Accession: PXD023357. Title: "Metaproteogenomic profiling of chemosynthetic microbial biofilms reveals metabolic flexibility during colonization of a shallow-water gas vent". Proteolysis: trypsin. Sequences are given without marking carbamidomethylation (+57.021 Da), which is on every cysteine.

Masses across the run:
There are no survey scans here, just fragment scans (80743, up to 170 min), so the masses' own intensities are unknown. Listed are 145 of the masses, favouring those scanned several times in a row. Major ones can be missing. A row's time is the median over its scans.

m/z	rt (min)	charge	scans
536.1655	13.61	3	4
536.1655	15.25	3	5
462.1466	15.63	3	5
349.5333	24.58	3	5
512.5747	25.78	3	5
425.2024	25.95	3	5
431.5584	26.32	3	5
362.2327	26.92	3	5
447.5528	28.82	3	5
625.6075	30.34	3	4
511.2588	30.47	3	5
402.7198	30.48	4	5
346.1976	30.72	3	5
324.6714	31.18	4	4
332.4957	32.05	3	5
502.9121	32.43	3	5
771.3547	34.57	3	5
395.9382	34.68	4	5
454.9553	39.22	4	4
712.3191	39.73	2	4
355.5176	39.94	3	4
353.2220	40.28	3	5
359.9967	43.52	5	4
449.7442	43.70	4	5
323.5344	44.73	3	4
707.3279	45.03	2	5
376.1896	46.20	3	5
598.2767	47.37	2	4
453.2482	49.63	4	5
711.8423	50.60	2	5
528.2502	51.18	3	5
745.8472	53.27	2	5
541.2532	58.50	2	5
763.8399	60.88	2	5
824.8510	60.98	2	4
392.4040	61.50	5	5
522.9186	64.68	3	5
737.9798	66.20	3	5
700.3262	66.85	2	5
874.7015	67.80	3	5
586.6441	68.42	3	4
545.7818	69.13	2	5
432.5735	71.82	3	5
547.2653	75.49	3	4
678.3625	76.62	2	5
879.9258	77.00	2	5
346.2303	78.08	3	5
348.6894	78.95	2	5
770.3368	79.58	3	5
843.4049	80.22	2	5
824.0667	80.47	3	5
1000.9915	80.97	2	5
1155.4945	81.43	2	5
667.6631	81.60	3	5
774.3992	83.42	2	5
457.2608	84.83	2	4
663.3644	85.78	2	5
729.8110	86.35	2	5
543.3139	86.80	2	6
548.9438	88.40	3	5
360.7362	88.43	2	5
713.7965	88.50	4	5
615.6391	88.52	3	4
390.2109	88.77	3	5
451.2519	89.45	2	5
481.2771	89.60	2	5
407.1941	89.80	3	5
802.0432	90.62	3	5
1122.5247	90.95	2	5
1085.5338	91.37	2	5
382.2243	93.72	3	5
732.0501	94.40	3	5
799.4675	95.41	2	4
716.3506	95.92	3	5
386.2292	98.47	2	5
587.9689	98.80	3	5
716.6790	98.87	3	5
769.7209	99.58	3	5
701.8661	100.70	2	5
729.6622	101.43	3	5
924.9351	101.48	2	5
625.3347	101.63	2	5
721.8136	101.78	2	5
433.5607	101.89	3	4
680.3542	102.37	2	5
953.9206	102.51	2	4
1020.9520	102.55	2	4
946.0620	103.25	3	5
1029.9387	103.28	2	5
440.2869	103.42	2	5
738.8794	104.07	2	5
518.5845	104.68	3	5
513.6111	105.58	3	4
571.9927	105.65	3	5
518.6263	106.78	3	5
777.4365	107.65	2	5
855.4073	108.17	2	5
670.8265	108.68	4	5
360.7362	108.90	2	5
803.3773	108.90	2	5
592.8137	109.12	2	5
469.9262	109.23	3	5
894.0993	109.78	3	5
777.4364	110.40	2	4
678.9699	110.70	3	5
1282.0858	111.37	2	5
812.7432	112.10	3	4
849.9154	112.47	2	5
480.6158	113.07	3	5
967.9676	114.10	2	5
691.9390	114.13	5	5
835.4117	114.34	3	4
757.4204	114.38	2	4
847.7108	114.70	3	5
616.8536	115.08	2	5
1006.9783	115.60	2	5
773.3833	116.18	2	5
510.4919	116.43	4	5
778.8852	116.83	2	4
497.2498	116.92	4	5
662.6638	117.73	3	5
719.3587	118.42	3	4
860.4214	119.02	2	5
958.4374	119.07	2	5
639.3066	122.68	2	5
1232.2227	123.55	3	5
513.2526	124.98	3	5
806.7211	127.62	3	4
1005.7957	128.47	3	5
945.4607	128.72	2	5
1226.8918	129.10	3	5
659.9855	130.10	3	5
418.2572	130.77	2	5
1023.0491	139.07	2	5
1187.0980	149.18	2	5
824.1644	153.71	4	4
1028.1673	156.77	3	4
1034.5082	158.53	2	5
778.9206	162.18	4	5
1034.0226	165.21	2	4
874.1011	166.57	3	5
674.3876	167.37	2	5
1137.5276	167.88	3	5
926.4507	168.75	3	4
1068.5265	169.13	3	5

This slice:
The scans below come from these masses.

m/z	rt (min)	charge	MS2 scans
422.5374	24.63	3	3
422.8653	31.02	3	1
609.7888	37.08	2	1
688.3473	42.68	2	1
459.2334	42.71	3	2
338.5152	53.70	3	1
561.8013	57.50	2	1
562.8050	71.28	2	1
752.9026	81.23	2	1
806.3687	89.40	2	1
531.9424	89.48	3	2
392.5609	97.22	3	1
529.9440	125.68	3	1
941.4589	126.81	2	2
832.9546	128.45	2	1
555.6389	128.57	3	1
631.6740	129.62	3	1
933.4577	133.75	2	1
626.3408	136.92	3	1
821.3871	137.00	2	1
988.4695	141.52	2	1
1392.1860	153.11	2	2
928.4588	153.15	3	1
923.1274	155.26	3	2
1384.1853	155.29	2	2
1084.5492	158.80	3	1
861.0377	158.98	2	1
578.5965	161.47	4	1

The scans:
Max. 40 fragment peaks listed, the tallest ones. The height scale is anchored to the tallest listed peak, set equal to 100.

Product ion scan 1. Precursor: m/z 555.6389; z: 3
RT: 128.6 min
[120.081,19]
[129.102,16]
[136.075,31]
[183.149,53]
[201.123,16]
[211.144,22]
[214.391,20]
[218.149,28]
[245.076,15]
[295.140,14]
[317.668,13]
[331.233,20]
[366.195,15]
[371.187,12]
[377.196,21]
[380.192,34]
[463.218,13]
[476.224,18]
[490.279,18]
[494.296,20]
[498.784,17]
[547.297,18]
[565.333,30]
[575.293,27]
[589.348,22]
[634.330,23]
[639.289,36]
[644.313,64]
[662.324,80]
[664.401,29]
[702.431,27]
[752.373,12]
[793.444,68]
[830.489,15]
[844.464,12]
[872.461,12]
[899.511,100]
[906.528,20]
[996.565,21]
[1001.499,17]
Assigned peaks: {"imm F": 120.081, "y1-H2O": 129.102, "imm Y": 136.075, "internal PI-CO": 183.149, "y2-NH3": 201.123, "internal PI": 211.144, "y2": 218.149, "y3": 331.233, "b7-H2O++": 371.187, "b7++": 380.192, "internal EVAY": 463.218, "b4": 476.224, "y4": 494.296, "a5": 547.297, "y5": 565.333, "b5": 575.293, "a6": 634.330, "b6-H2O": 644.313, "b6": 662.324, "y6": 664.401, "y7": 793.444, "a8": 844.464, "b8": 872.461, "y8": 906.528, "b9": 1001.499}
Leading candidate: GRDFVSPIEVAYIAK (prob. 99%)

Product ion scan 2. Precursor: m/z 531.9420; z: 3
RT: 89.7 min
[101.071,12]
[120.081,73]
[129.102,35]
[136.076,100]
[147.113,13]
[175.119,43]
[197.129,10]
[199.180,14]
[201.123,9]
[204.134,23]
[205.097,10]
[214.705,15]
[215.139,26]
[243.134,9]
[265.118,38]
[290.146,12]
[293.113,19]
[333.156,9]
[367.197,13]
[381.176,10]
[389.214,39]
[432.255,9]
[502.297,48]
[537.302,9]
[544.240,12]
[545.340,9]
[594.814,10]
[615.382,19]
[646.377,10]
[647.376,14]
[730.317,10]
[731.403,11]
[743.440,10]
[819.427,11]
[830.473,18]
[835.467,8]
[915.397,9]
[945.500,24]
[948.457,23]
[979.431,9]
Assigned peaks: no assignments
Leading candidate: not identified

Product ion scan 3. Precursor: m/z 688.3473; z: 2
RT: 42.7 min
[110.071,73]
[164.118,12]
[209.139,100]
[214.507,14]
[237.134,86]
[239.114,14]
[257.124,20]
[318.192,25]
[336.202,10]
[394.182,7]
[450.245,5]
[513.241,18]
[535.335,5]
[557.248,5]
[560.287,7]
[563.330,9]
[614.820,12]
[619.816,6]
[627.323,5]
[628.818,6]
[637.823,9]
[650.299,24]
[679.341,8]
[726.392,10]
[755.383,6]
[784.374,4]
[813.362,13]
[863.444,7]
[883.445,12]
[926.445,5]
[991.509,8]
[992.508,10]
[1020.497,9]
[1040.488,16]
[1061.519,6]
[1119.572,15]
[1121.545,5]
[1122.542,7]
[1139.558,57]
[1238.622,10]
Assigned peaks: {"imm H": 110.071, "a2": 209.139, "b2": 237.134, "y2-H2O": 239.114, "y2": 257.124, "b3-H2O": 318.192, "b3": 336.202, "internal HGAQ": 394.182, "b4": 450.245, "y5": 513.241, "a5": 535.335, "b10++": 560.287, "b5": 563.330, "y11++": 619.816, "b11++": 628.818, "y6": 650.299, "precursor-H2O++": 679.341, "b6": 726.392, "y7": 813.362, "b7": 863.444, "y8": 926.445, "b9": 991.509, "b9 M+1": 992.508, "y9": 1040.488, "b10": 1119.572, "y10-H2O": 1121.545, "y10-H2O M+1": 1122.542, "y10": 1139.558, "y11": 1238.622}
Leading candidate: HVVNLYHGAQHT (prob. 99%)

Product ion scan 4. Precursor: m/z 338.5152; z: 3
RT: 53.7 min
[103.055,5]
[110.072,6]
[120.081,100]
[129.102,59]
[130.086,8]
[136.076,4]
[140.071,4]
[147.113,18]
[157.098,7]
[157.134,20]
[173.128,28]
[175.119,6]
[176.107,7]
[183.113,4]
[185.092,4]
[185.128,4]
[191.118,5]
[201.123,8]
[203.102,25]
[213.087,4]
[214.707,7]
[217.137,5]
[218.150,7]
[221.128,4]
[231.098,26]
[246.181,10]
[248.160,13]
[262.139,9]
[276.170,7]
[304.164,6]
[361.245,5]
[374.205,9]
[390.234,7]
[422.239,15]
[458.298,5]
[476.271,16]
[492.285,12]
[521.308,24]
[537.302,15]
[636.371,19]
Assigned peaks: {"imm F": 120.081, "y1-H2O": 129.102, "y1-NH3": 130.086, "y1": 147.113, "a2": 221.128, "y2": 262.139, "y6-H2O++": 374.205, "y3": 390.234, "y4": 537.302, "y5": 636.371}
Leading candidate: FTEVFKDK (prob. 99%)

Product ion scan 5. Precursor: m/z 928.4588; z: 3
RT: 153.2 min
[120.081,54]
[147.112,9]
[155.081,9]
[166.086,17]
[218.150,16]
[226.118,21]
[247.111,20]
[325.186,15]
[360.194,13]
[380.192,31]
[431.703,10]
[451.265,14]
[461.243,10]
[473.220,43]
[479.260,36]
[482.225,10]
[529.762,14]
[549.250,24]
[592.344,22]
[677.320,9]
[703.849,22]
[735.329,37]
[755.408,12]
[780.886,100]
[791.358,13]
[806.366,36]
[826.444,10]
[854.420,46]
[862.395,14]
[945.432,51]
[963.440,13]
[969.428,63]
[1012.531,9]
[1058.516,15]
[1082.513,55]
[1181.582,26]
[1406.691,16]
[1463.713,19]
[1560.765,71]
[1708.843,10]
Assigned peaks: no assignments
Leading candidate: unassigned

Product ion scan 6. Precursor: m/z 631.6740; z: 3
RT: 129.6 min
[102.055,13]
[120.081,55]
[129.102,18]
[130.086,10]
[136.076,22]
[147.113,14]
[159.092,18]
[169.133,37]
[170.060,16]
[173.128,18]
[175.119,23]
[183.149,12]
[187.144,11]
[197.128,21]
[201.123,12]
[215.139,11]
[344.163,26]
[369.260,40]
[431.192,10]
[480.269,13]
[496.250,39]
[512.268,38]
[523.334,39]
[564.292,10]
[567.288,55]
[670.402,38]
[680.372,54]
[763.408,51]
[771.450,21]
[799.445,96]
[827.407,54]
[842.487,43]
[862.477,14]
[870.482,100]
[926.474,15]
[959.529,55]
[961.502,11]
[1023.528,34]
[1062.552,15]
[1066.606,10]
Assigned peaks: {"imm E": 102.055, "imm F": 120.081, "imm Y": 136.076, "internal VP-CO": 169.133, "y1": 175.119, "internal VP": 197.128, "internal PVM(ox)": 344.163, "b3": 369.260, "internal PGFE": 431.192, "y9-CH4SO++": 480.269, "y4": 496.250, "y9++": 512.268, "b5": 523.334, "y5": 567.288, "b6": 670.402, "y6": 680.372, "y7-CH4SO": 763.408, "a7": 771.450, "b7": 799.445, "y7": 827.407, "a8": 842.487, "y8-CH4SO": 862.477, "b8": 870.482, "y8": 926.474, "y9-CH4SO": 959.529, "y9": 1023.528, "b10": 1066.606}
Leading candidate: RLVPGFEAPVM(ox)LAYSAR (prob. 99%)

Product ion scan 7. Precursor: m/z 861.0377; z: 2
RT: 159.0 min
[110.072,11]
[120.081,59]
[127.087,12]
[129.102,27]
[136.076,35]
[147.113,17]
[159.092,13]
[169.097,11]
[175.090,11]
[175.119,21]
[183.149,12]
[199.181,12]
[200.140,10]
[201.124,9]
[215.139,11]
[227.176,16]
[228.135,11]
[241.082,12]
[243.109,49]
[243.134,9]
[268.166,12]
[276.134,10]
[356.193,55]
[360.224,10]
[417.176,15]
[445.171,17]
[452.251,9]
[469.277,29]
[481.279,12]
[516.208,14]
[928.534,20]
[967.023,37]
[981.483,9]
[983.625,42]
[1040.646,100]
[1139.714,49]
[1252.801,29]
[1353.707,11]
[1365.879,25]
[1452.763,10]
Assigned peaks: {"y1": 175.119, "internal IL-CO": 199.181, "internal TL": 215.139, "internal IL": 227.176, "b2": 243.109, "b3": 356.193, "b4-NH3": 452.251, "b4": 469.277, "y9": 983.625, "y10": 1040.646, "y11": 1139.714, "y12": 1252.801, "y13": 1365.879}
Leading candidate: NQILLVGPTTLLIGLR (prob. 90%)

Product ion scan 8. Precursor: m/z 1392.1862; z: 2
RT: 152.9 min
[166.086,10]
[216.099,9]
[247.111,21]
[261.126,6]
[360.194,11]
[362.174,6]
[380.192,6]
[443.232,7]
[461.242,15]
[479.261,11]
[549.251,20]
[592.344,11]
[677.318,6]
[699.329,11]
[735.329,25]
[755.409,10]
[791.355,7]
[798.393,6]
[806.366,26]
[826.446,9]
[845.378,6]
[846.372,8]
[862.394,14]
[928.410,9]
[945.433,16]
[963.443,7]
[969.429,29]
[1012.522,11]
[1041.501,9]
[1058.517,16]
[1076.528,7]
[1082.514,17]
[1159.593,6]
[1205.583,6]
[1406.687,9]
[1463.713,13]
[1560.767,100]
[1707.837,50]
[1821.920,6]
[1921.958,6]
Assigned peaks: no assignments
Leading candidate: no reliable match

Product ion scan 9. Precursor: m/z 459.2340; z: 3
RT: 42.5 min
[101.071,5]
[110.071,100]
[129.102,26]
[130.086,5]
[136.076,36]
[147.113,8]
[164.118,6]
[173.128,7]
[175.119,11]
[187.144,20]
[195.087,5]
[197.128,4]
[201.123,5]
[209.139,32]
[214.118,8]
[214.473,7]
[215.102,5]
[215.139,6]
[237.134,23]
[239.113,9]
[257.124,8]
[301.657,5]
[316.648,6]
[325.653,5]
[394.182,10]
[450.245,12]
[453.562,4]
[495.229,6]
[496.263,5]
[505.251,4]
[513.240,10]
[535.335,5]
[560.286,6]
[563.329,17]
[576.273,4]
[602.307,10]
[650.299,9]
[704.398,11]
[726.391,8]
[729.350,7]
The same neutral mass as scan 3, at another charge and at about the same time. The peaks in common include that scan's b2, b4, b5, b6, b10++, y2, y5 and y6.
Assigned peaks: {"imm Q": 101.071, "imm H": 110.071, "imm Y": 136.076, "internal HG": 195.087, "a2": 209.139, "internal VN": 214.118, "b2": 237.134, "y2-H2O": 239.113, "y2": 257.124, "y6-H2O++": 316.648, "y6++": 325.653, "internal HGAQ": 394.182, "b4": 450.245, "y5-H2O": 495.229, "b9++": 496.263, "y5": 513.240, "a5": 535.335, "b10++": 560.286, "b5": 563.329, "y6": 650.299, "b6": 726.391}
Leading candidate: HVVNLYHGAQHT (prob. 99%)

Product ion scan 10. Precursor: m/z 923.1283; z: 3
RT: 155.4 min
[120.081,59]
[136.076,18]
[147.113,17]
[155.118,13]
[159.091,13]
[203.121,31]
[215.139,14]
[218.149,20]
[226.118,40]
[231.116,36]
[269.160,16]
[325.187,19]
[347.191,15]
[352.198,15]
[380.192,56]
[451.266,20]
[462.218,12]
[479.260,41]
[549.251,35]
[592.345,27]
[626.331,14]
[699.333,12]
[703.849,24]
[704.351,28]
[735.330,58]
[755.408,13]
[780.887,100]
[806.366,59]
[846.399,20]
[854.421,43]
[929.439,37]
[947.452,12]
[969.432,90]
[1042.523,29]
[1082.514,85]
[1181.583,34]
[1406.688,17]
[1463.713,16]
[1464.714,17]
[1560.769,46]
Assigned peaks: no assignments
Leading candidate: unknown

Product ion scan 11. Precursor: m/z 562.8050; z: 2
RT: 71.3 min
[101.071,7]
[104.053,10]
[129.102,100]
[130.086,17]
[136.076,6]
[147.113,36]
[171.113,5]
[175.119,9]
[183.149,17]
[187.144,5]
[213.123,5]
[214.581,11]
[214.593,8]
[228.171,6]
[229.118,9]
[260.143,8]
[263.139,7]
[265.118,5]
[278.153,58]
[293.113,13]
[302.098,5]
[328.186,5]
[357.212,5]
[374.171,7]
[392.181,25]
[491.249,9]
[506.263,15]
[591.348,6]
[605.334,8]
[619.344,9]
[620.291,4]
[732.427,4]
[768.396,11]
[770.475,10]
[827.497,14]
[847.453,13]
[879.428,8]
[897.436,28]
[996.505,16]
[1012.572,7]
Assigned peaks: {"imm M": 104.053, "y1-H2O": 129.102, "y1-NH3": 130.086, "imm Y": 136.076, "y1": 147.113, "b2": 228.171, "internal VE": 229.118, "y2-H2O": 260.143, "internal YV": 263.139, "internal EY-CO": 265.118, "y2": 278.153, "internal EY": 293.113, "internal VIN(deam)": 328.186, "b3": 357.212, "internal VEY-H2O": 374.171, "internal VEY": 392.181, "internal VEYV": 491.249, "y4": 506.263, "a5": 591.348, "y5": 605.334, "b5": 619.344, "b6": 732.427, "y6": 768.396, "b7": 847.453, "y7-H2O": 879.428, "y7": 897.436, "y8": 996.505}
Leading candidate: KVEYVIN(deam)MK (prob. 99%)

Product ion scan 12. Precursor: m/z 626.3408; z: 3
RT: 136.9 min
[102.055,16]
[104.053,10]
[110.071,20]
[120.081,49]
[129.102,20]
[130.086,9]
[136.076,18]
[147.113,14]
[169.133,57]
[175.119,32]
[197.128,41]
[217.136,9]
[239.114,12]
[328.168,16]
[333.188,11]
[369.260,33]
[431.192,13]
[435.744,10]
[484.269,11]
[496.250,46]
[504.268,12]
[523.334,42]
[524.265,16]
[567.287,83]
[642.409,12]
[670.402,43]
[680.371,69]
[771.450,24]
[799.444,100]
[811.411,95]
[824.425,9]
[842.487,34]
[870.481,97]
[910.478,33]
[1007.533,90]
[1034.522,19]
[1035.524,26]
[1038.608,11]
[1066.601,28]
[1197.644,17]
Compared with scan 6, the neutral mass is about 16.00 Da lighter. Recurring here: that scan's b6, b7, b8, b10, y1, y4, y5 and y6. Shifted by that mass, divided by the ion's charge: that scan's y7 to 811.411, y8 to 910.478, y9 to 1007.533, y9++ to 504.268.
Assigned peaks: {"imm E": 102.055, "imm M": 104.053, "imm F": 120.081, "imm Y": 136.076, "internal VP-CO": 169.133, "y1": 175.119, "internal VP": 197.128, "internal PVM": 328.168, "y3": 333.188, "b3": 369.260, "internal PGFE": 431.192, "b8++": 435.744, "b9++": 484.269, "y4": 496.250, "y9++": 504.268, "b5": 523.334, "y5": 567.287, "a6": 642.409, "b6": 670.402, "y6": 680.371, "a7": 771.450, "b7": 799.444, "y7": 811.411, "a8": 842.487, "b8": 870.481, "y8": 910.478, "y9": 1007.533, "a10": 1038.608, "b10": 1066.601, "b11": 1197.644}
Leading candidate: RLVPGFEAPVMLAYSAR (prob. 99%)

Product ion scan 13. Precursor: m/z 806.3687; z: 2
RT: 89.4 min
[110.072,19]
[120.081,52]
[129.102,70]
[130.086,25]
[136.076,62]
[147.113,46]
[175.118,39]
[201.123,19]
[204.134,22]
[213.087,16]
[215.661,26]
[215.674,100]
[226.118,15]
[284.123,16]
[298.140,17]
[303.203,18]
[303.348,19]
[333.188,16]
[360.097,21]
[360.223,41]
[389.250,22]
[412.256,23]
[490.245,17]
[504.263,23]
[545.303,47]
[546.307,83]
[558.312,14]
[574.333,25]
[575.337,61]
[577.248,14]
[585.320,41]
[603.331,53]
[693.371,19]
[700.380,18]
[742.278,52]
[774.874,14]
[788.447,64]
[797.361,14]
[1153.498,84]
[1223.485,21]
Assigned peaks: no assignments
Leading candidate: none found

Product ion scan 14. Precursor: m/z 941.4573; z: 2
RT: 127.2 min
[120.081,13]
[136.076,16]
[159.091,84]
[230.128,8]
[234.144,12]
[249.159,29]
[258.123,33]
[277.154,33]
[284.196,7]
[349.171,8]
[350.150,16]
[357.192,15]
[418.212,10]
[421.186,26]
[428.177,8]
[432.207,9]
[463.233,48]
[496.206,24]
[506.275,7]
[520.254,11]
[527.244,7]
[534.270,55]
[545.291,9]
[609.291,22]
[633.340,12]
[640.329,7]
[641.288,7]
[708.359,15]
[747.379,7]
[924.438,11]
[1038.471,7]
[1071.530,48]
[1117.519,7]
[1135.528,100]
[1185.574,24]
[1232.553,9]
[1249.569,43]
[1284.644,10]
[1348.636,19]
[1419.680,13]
Assigned peaks: {"imm Y": 136.076, "imm W": 159.091, "internal WA-CO": 230.128, "y2": 234.144, "a2": 249.159, "internal WA": 258.123, "b2": 277.154, "y3": 349.171, "internal YW": 350.150, "internal WAV": 357.192, "internal YWA": 421.186, "internal PNTD": 428.177, "y4-CH4SO": 432.207, "b3": 463.233, "y4": 496.206, "a4": 506.275, "internal YWAV": 520.254, "internal PNTDV": 527.244, "b4": 534.270, "y5-CH4SO": 545.291, "y5": 609.291, "b5": 633.340, "internal PNTDVI": 640.329, "y6": 708.359, "b6": 747.379, "y8": 924.438, "y9": 1038.471, "y10-CH4SO": 1071.530, "y10-H2O": 1117.519, "y10": 1135.528, "y11-CH4SO": 1185.574, "y11-NH3": 1232.553, "y11": 1249.569, "y12-CH4SO": 1284.644, "y12": 1348.636, "y13": 1419.680}
Leading candidate: LYWAVNPNTDVIM(ox)DSK (prob. 99%)

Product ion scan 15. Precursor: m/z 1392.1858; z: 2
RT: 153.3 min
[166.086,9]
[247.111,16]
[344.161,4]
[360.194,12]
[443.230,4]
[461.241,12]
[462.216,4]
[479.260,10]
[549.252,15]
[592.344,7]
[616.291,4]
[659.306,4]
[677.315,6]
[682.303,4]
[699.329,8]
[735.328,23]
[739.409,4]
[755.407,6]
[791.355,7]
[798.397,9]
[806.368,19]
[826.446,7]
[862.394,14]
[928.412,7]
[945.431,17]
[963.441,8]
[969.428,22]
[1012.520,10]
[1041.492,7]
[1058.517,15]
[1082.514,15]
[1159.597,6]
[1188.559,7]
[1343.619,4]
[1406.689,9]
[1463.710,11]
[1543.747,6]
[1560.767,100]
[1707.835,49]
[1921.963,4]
Assigned peaks: no assignments
Leading candidate: unidentified

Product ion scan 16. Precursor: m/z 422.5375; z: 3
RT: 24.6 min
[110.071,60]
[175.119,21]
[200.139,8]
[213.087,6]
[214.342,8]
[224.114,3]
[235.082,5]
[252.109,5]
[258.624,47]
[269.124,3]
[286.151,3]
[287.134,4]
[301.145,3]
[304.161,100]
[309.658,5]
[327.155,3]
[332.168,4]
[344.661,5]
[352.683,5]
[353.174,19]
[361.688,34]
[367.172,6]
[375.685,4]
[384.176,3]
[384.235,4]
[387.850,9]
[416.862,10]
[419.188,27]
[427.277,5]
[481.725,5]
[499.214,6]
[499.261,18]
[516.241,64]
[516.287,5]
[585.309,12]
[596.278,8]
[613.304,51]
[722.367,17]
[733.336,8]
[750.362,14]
Assigned peaks: {"imm H": 110.071, "y1": 175.119, "a2": 200.139, "internal PD": 213.087, "internal NH-CO": 224.114, "internal NH": 252.109, "y4++": 258.624, "y2-H2O": 286.151, "y2-NH3": 287.134, "y2": 304.161, "y5++": 327.155, "b6-NH3++": 367.172, "b6++": 375.685, "y6++": 384.176, "b3": 384.235, "precursor-NH3+++": 416.862, "y3": 419.188, "b8++": 481.725, "y4-NH3": 499.214, "b4": 499.261, "y4": 516.241, "a5": 585.309, "b5-NH3": 596.278, "b5": 613.304, "a6": 722.367, "b6-NH3": 733.336, "b6": 750.362}
Leading candidate: NLRDNHPDER (prob. 99%)

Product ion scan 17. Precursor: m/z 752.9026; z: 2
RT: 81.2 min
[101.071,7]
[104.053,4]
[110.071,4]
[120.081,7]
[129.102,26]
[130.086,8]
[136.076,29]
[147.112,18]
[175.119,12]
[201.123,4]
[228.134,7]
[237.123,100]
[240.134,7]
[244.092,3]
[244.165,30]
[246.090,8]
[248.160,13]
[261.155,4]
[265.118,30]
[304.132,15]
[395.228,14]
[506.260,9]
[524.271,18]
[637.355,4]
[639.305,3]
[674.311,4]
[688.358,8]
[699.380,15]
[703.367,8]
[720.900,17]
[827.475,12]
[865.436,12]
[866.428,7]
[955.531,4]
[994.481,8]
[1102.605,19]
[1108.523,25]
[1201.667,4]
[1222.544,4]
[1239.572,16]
Assigned peaks: {"imm Q": 101.071, "imm M": 104.053, "imm F": 120.081, "a2": 129.102, "y1-NH3": 130.086, "y1": 147.112, "b3-CH4SO": 240.134, "y2": 244.165, "b3": 304.132, "y6": 699.380, "y12++": 703.367, "precursor-CH4SO++": 720.900, "y7": 827.475, "y8": 955.531, "y9": 1102.605, "y10": 1201.667}
Leading candidate: VGM(ox)VFQKPNPFPK (prob. 99%)

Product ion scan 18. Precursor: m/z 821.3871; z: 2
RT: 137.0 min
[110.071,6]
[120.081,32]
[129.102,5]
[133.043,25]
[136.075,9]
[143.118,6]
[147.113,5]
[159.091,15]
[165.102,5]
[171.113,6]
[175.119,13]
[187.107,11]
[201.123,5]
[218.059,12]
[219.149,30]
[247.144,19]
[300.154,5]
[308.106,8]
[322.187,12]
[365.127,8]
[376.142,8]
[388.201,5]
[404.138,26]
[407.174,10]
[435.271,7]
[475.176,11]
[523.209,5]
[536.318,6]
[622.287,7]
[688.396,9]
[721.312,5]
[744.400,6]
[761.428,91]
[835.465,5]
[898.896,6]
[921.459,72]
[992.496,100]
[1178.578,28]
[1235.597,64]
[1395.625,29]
Assigned peaks: {"imm F": 120.081, "imm C(cam)": 133.043, "imm W": 159.091, "y1": 175.119, "internal CG": 218.059, "a2": 219.149, "b2": 247.144, "internal FC": 308.106, "y2": 322.187, "internal FCG": 365.127, "internal CGW": 404.138, "b3": 407.174, "y3": 435.271, "internal CGWA": 475.176, "y4": 536.318, "b6": 721.312, "y6-NH3": 744.400, "y6": 761.428, "y7": 921.459, "y8": 992.496, "y9": 1178.578, "y10": 1235.597, "y11": 1395.625}
Leading candidate: VFCGWACPQTIFR (prob. 99%)

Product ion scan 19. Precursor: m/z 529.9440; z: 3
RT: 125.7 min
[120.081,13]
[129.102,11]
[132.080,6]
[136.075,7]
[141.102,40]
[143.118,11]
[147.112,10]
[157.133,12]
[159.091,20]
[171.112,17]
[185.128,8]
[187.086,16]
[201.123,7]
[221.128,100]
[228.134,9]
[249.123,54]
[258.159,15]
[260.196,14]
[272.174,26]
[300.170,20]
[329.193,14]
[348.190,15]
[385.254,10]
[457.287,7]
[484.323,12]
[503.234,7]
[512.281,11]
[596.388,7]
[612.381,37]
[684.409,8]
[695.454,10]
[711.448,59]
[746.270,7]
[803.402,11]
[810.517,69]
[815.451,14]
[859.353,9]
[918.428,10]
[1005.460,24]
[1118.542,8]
Assigned peaks: {"y1-H2O": 129.102, "imm Y": 136.075, "y1": 147.112, "imm W": 159.091, "y2": 260.196, "a2": 272.174, "b2": 300.170, "y8++": 503.234, "y4": 512.281, "y6": 803.402, "y7": 918.428, "y8": 1005.460, "y9": 1118.542}
Leading candidate: LWVALSDYQHDLK (prob. 99%)
Another precursor seems to contribute: TFVVQVLRP [z=2] - b2 249.123, b3 348.190, y3 385.254, y4 484.323, y5 612.381, y6 711.448, y7 810.517

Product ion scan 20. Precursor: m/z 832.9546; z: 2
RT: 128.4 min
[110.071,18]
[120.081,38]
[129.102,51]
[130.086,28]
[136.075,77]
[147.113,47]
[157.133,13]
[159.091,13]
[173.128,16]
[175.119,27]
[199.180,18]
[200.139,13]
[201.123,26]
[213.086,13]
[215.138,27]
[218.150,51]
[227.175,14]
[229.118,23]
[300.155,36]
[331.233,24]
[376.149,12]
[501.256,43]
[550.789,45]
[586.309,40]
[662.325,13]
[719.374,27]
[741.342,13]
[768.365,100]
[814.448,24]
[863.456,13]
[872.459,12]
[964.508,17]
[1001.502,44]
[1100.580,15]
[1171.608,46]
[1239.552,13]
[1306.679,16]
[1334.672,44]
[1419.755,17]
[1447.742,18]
The same neutral mass as scan 1, in a different charge state and at about the same time. The peaks in common include scan 1's b6, b8, b9, y2 and y3.
Assigned peaks: {"imm F": 120.081, "y1-H2O": 129.102, "y1-NH3": 130.086, "imm Y": 136.075, "y1": 147.113, "y2-H2O": 200.139, "y2-NH3": 201.123, "y2": 218.150, "internal EV": 229.118, "internal EVA": 300.155, "y3": 331.233, "b9++": 501.256, "b10++": 550.789, "b11++": 586.309, "b6": 662.325, "b8": 872.459, "b9": 1001.502, "b10": 1100.580, "b11": 1171.608, "a12": 1306.679, "b12": 1334.672}
Leading candidate: GRDFVSPIEVAYIAK (prob. 99%)

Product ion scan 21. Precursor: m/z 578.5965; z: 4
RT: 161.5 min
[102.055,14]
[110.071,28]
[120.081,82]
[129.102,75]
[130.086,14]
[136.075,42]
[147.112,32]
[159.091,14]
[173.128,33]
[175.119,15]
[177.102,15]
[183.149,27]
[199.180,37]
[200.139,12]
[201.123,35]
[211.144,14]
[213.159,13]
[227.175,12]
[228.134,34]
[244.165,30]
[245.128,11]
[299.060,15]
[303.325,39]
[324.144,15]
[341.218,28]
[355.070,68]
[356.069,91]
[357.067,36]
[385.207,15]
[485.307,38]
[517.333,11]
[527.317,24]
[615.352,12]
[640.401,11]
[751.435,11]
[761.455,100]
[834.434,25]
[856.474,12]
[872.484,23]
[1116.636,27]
Assigned peaks: {"imm E": 102.055, "imm F": 120.081, "y1-H2O": 129.102, "y1-NH3": 130.086, "y1": 147.112, "b3++": 159.091, "internal LIN": 341.218, "y4": 517.333, "b5": 527.317, "internal PFLEK": 615.352, "b6": 640.401, "b7-H2O": 751.435, "y6": 761.455, "b8": 856.474, "y7-NH3": 872.484, "y9": 1116.636}
Leading candidate: TSKPLIESILINLQPFLEKK (prob. 90%)

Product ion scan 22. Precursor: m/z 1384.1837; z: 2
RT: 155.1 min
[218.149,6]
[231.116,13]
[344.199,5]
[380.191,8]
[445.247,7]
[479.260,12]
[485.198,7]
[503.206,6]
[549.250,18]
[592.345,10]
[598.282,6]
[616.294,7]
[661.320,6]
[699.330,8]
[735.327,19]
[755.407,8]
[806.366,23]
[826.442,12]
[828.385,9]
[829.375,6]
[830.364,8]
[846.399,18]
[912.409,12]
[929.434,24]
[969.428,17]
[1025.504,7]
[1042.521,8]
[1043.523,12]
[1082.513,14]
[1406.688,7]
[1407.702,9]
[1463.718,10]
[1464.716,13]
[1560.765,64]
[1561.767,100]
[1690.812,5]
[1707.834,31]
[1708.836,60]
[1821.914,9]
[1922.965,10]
Assigned peaks: no assignments
Leading candidate: unknown

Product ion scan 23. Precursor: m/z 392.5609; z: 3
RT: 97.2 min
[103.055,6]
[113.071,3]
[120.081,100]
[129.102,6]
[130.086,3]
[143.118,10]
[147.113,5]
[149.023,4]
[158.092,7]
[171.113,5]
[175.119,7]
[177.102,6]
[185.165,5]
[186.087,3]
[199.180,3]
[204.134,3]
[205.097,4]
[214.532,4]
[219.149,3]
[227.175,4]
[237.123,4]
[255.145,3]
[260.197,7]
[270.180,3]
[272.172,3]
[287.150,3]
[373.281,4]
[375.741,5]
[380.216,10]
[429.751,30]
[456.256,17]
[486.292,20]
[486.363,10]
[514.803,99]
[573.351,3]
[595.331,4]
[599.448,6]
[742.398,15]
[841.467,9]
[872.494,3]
Assigned peaks: {"imm F": 120.081, "internal GI-CO": 143.118, "y1-NH3": 158.092, "internal GI": 171.113, "y1": 175.119, "a2": 177.102, "b2": 205.097, "y2-NH3": 255.145, "internal GIV": 270.180, "y2": 272.172, "y6++": 380.216, "y7++": 429.751, "y4": 456.256, "y8++": 486.292, "y9++": 514.803, "y5-NH3": 595.331, "y6-NH3": 742.398, "y7-NH3": 841.467}
Leading candidate: FGIVFRPSPR (prob. 99%)

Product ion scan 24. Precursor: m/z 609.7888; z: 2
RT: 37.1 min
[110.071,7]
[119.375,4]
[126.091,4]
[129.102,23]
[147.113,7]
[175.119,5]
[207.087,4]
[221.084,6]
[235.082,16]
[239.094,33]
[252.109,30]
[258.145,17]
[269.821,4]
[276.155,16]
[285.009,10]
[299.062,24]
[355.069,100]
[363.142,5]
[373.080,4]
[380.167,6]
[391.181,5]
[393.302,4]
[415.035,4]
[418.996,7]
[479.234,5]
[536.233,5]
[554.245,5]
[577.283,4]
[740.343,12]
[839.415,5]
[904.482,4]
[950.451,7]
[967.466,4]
Assigned peaks: {"imm H": 110.071, "y1-H2O": 129.102, "y1": 147.113, "b2-NH3": 235.082, "b2": 252.109, "y2-H2O": 258.145, "y2": 276.155, "b3-NH3": 363.142, "b3": 380.167, "y3": 391.181, "b4": 479.234, "y4-H2O": 536.233, "y4": 554.245, "y6": 740.343, "y7": 839.415, "y8-NH3": 950.451, "y8": 967.466}
Leading candidate: NHQVSVYDEK (prob. 99%)

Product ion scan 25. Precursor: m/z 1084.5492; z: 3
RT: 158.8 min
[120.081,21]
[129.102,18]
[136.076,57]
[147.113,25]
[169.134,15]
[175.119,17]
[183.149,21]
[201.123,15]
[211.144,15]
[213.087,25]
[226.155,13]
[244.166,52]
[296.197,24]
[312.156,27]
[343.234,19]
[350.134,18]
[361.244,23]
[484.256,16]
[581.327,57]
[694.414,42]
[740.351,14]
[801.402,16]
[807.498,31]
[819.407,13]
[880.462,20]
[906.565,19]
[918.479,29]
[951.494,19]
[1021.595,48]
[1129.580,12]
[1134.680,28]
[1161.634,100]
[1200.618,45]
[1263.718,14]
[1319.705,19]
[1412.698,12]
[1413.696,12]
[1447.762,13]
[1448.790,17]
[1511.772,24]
Assigned peaks: {"imm F": 120.081, "y1-H2O": 129.102, "imm Y": 136.076, "y1": 147.113, "internal PL-CO": 183.149, "b2": 201.123, "internal PL": 211.144, "internal PD": 213.087, "y2-H2O": 226.155, "y2": 244.166, "b3-H2O": 296.197, "internal PDV": 312.156, "y3": 343.234, "internal YEG": 350.134, "internal PFHTWA": 740.351, "y8": 880.462, "y9": 951.494, "b9": 1129.580, "y11": 1161.634, "b10": 1200.618, "y13": 1319.705, "b12": 1412.698, "b12 M+1": 1413.696, "y15": 1447.762, "b13": 1511.772}
Leading candidate: LSLFPFHTWAPDVYEGASAPLAGYMSVVPK as its M+1 isotope (prob. 90%)

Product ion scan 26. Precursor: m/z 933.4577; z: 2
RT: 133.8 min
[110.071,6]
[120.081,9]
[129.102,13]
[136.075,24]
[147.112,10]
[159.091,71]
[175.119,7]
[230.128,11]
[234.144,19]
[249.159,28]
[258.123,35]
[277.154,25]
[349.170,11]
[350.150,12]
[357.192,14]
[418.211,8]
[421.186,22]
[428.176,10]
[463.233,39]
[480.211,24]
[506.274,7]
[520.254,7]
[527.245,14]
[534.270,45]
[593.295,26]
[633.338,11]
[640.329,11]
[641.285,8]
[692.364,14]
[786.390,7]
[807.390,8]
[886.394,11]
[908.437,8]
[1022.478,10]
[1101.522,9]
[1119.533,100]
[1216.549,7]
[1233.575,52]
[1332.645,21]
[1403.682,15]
Against scan 14, this peptide measures about 16.00 Da lighter. Shared peaks include scan 14's b2, b3, b4, b5, y2 and y3. Shifted by that mass: scan 14's y4 to 480.211, y5 to 593.295, y6 to 692.364, y8 to 908.437, y9 to 1022.478.
Assigned peaks: {"y1-H2O": 129.102, "imm Y": 136.075, "y1": 147.112, "imm W": 159.091, "internal WA-CO": 230.128, "y2": 234.144, "a2": 249.159, "internal WA": 258.123, "b2": 277.154, "y3": 349.170, "internal YW": 350.150, "internal WAV": 357.192, "internal YWA": 421.186, "internal PNTD": 428.176, "b3": 463.233, "y4": 480.211, "a4": 506.274, "internal YWAV": 520.254, "internal PNTDV": 527.245, "b4": 534.270, "y5": 593.295, "b5": 633.338, "internal PNTDVI": 640.329, "y6": 692.364, "y7": 807.390, "y8": 908.437, "y9": 1022.478, "y10-H2O": 1101.522, "y10": 1119.533, "y11-NH3": 1216.549, "y11": 1233.575, "y12": 1332.645, "y13": 1403.682}
Leading candidate: LYWAVNPNTDVIMDSK (prob. 99%)

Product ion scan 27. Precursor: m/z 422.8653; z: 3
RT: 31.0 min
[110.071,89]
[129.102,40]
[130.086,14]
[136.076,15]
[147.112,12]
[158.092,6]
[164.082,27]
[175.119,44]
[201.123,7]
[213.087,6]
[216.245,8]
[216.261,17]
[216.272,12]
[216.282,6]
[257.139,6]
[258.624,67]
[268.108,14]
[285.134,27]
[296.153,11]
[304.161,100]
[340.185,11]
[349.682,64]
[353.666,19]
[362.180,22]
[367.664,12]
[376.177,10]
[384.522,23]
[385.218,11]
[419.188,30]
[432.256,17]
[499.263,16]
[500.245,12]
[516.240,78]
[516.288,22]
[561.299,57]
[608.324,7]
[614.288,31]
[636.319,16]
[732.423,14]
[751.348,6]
Compared with scan 16, the neutral mass is about 0.98 Da heavier. Shared peaks include scan 16's y1, y2, y3, y4 and y4++. Moved by the same mass, divided by the ion's charge: that scan's b3 to 385.218, b4 to 500.245, b5 to 614.288, b6 to 751.348, b6++ to 376.177.
Assigned peaks: {"imm H": 110.071, "y1-NH3": 158.092, "y1": 175.119, "a2": 201.123, "internal PD": 213.087, "y4++": 258.624, "y2": 304.161, "b6-NH3++": 367.664, "b6++": 376.177, "y9+++": 384.522, "b3": 385.218, "y3": 419.188, "internal LRDN": 499.263, "b4": 500.245, "y4": 516.240, "b5": 614.288, "b6": 751.348}
Leading candidate: N(deam)LRDNHPDER (prob. 90%); or NLRDN(deam)HPDER (prob. 5%)

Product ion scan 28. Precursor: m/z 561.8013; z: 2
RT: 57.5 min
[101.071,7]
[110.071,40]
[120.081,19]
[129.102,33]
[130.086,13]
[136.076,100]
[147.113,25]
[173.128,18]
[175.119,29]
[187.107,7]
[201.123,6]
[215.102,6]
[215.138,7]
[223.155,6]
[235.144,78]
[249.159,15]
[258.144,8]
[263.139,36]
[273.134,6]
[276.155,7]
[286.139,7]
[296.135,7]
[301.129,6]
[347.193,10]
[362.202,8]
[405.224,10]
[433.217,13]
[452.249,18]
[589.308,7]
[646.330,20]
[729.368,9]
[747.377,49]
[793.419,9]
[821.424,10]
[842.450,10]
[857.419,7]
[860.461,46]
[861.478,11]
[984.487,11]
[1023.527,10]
Assigned peaks: {"imm H": 110.071, "imm F": 120.081, "y1-H2O": 129.102, "y1-NH3": 130.086, "imm Y": 136.076, "y1": 147.113, "internal LT": 215.138, "a2": 235.144, "b2": 263.139, "internal TGH": 296.135, "y4": 452.249, "y5": 589.308, "y6": 646.330, "y7-H2O": 729.368, "y7": 747.377, "y8-H2O": 842.450, "y8": 860.461, "y9": 1023.527}
Leading candidate: VYLTGHTGFK (prob. 99%)

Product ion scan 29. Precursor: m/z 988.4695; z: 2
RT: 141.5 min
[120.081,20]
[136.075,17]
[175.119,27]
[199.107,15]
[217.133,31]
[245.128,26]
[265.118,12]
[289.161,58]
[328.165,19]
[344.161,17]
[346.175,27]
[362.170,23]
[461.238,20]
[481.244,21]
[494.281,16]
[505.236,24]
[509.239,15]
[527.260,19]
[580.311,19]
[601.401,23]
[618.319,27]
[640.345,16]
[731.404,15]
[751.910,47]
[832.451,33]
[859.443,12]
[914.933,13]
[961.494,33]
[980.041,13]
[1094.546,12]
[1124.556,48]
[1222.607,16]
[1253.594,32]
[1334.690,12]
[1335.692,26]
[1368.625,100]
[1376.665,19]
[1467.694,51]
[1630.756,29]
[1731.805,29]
Assigned peaks: {"imm F": 120.081, "imm Y": 136.075, "y1": 175.119, "internal PT": 199.107, "a2": 217.133, "b2": 245.128, "internal TY": 265.118, "y2": 289.161, "b3-H2O": 328.165, "internal PTY-H2O": 344.161, "b3": 346.175, "internal PTY": 362.170, "internal PTYV": 461.238, "a4": 481.244, "y4": 505.236, "b4": 509.239, "y5": 618.319, "y6": 731.404, "y7": 832.451, "y15++": 914.933, "y8": 961.494, "y9": 1124.556, "y10": 1253.594, "y11": 1368.625, "y12": 1467.694, "y13": 1630.756, "y14": 1731.805}
Leading candidate: FPTYVDEYETLLTDNR (prob. 99%)

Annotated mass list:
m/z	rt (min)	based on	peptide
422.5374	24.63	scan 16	NLRDNHPDER
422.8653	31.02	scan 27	N(deam)LRDNHPDER (site uncertain)
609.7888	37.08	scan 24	NHQVSVYDEK
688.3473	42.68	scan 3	HVVNLYHGAQHT
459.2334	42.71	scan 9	HVVNLYHGAQHT
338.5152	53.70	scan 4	FTEVFKDK
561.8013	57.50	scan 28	VYLTGHTGFK
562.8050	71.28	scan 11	KVEYVIN(deam)MK
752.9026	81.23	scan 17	VGM(ox)VFQKPNPFPK
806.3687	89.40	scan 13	no label
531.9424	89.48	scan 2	no label
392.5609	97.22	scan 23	FGIVFRPSPR
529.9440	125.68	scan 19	LWVALSDYQHDLK
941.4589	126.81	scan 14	LYWAVNPNTDVIM(ox)DSK
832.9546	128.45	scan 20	GRDFVSPIEVAYIAK
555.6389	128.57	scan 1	GRDFVSPIEVAYIAK
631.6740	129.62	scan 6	RLVPGFEAPVM(ox)LAYSAR
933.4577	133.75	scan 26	LYWAVNPNTDVIMDSK
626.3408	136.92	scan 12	RLVPGFEAPVMLAYSAR
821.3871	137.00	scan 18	VFCGWACPQTIFR
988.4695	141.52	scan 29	FPTYVDEYETLLTDNR
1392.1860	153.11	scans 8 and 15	no label
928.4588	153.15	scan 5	no label
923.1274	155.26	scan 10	no label
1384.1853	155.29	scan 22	no label
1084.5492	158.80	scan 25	LSLFPFHTWAPDVYEGASAPLAGYMSVVPK as its M+1 isotope
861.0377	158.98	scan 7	NQILLVGPTTLLIGLR
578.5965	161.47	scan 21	TSKPLIESILINLQPFLEKK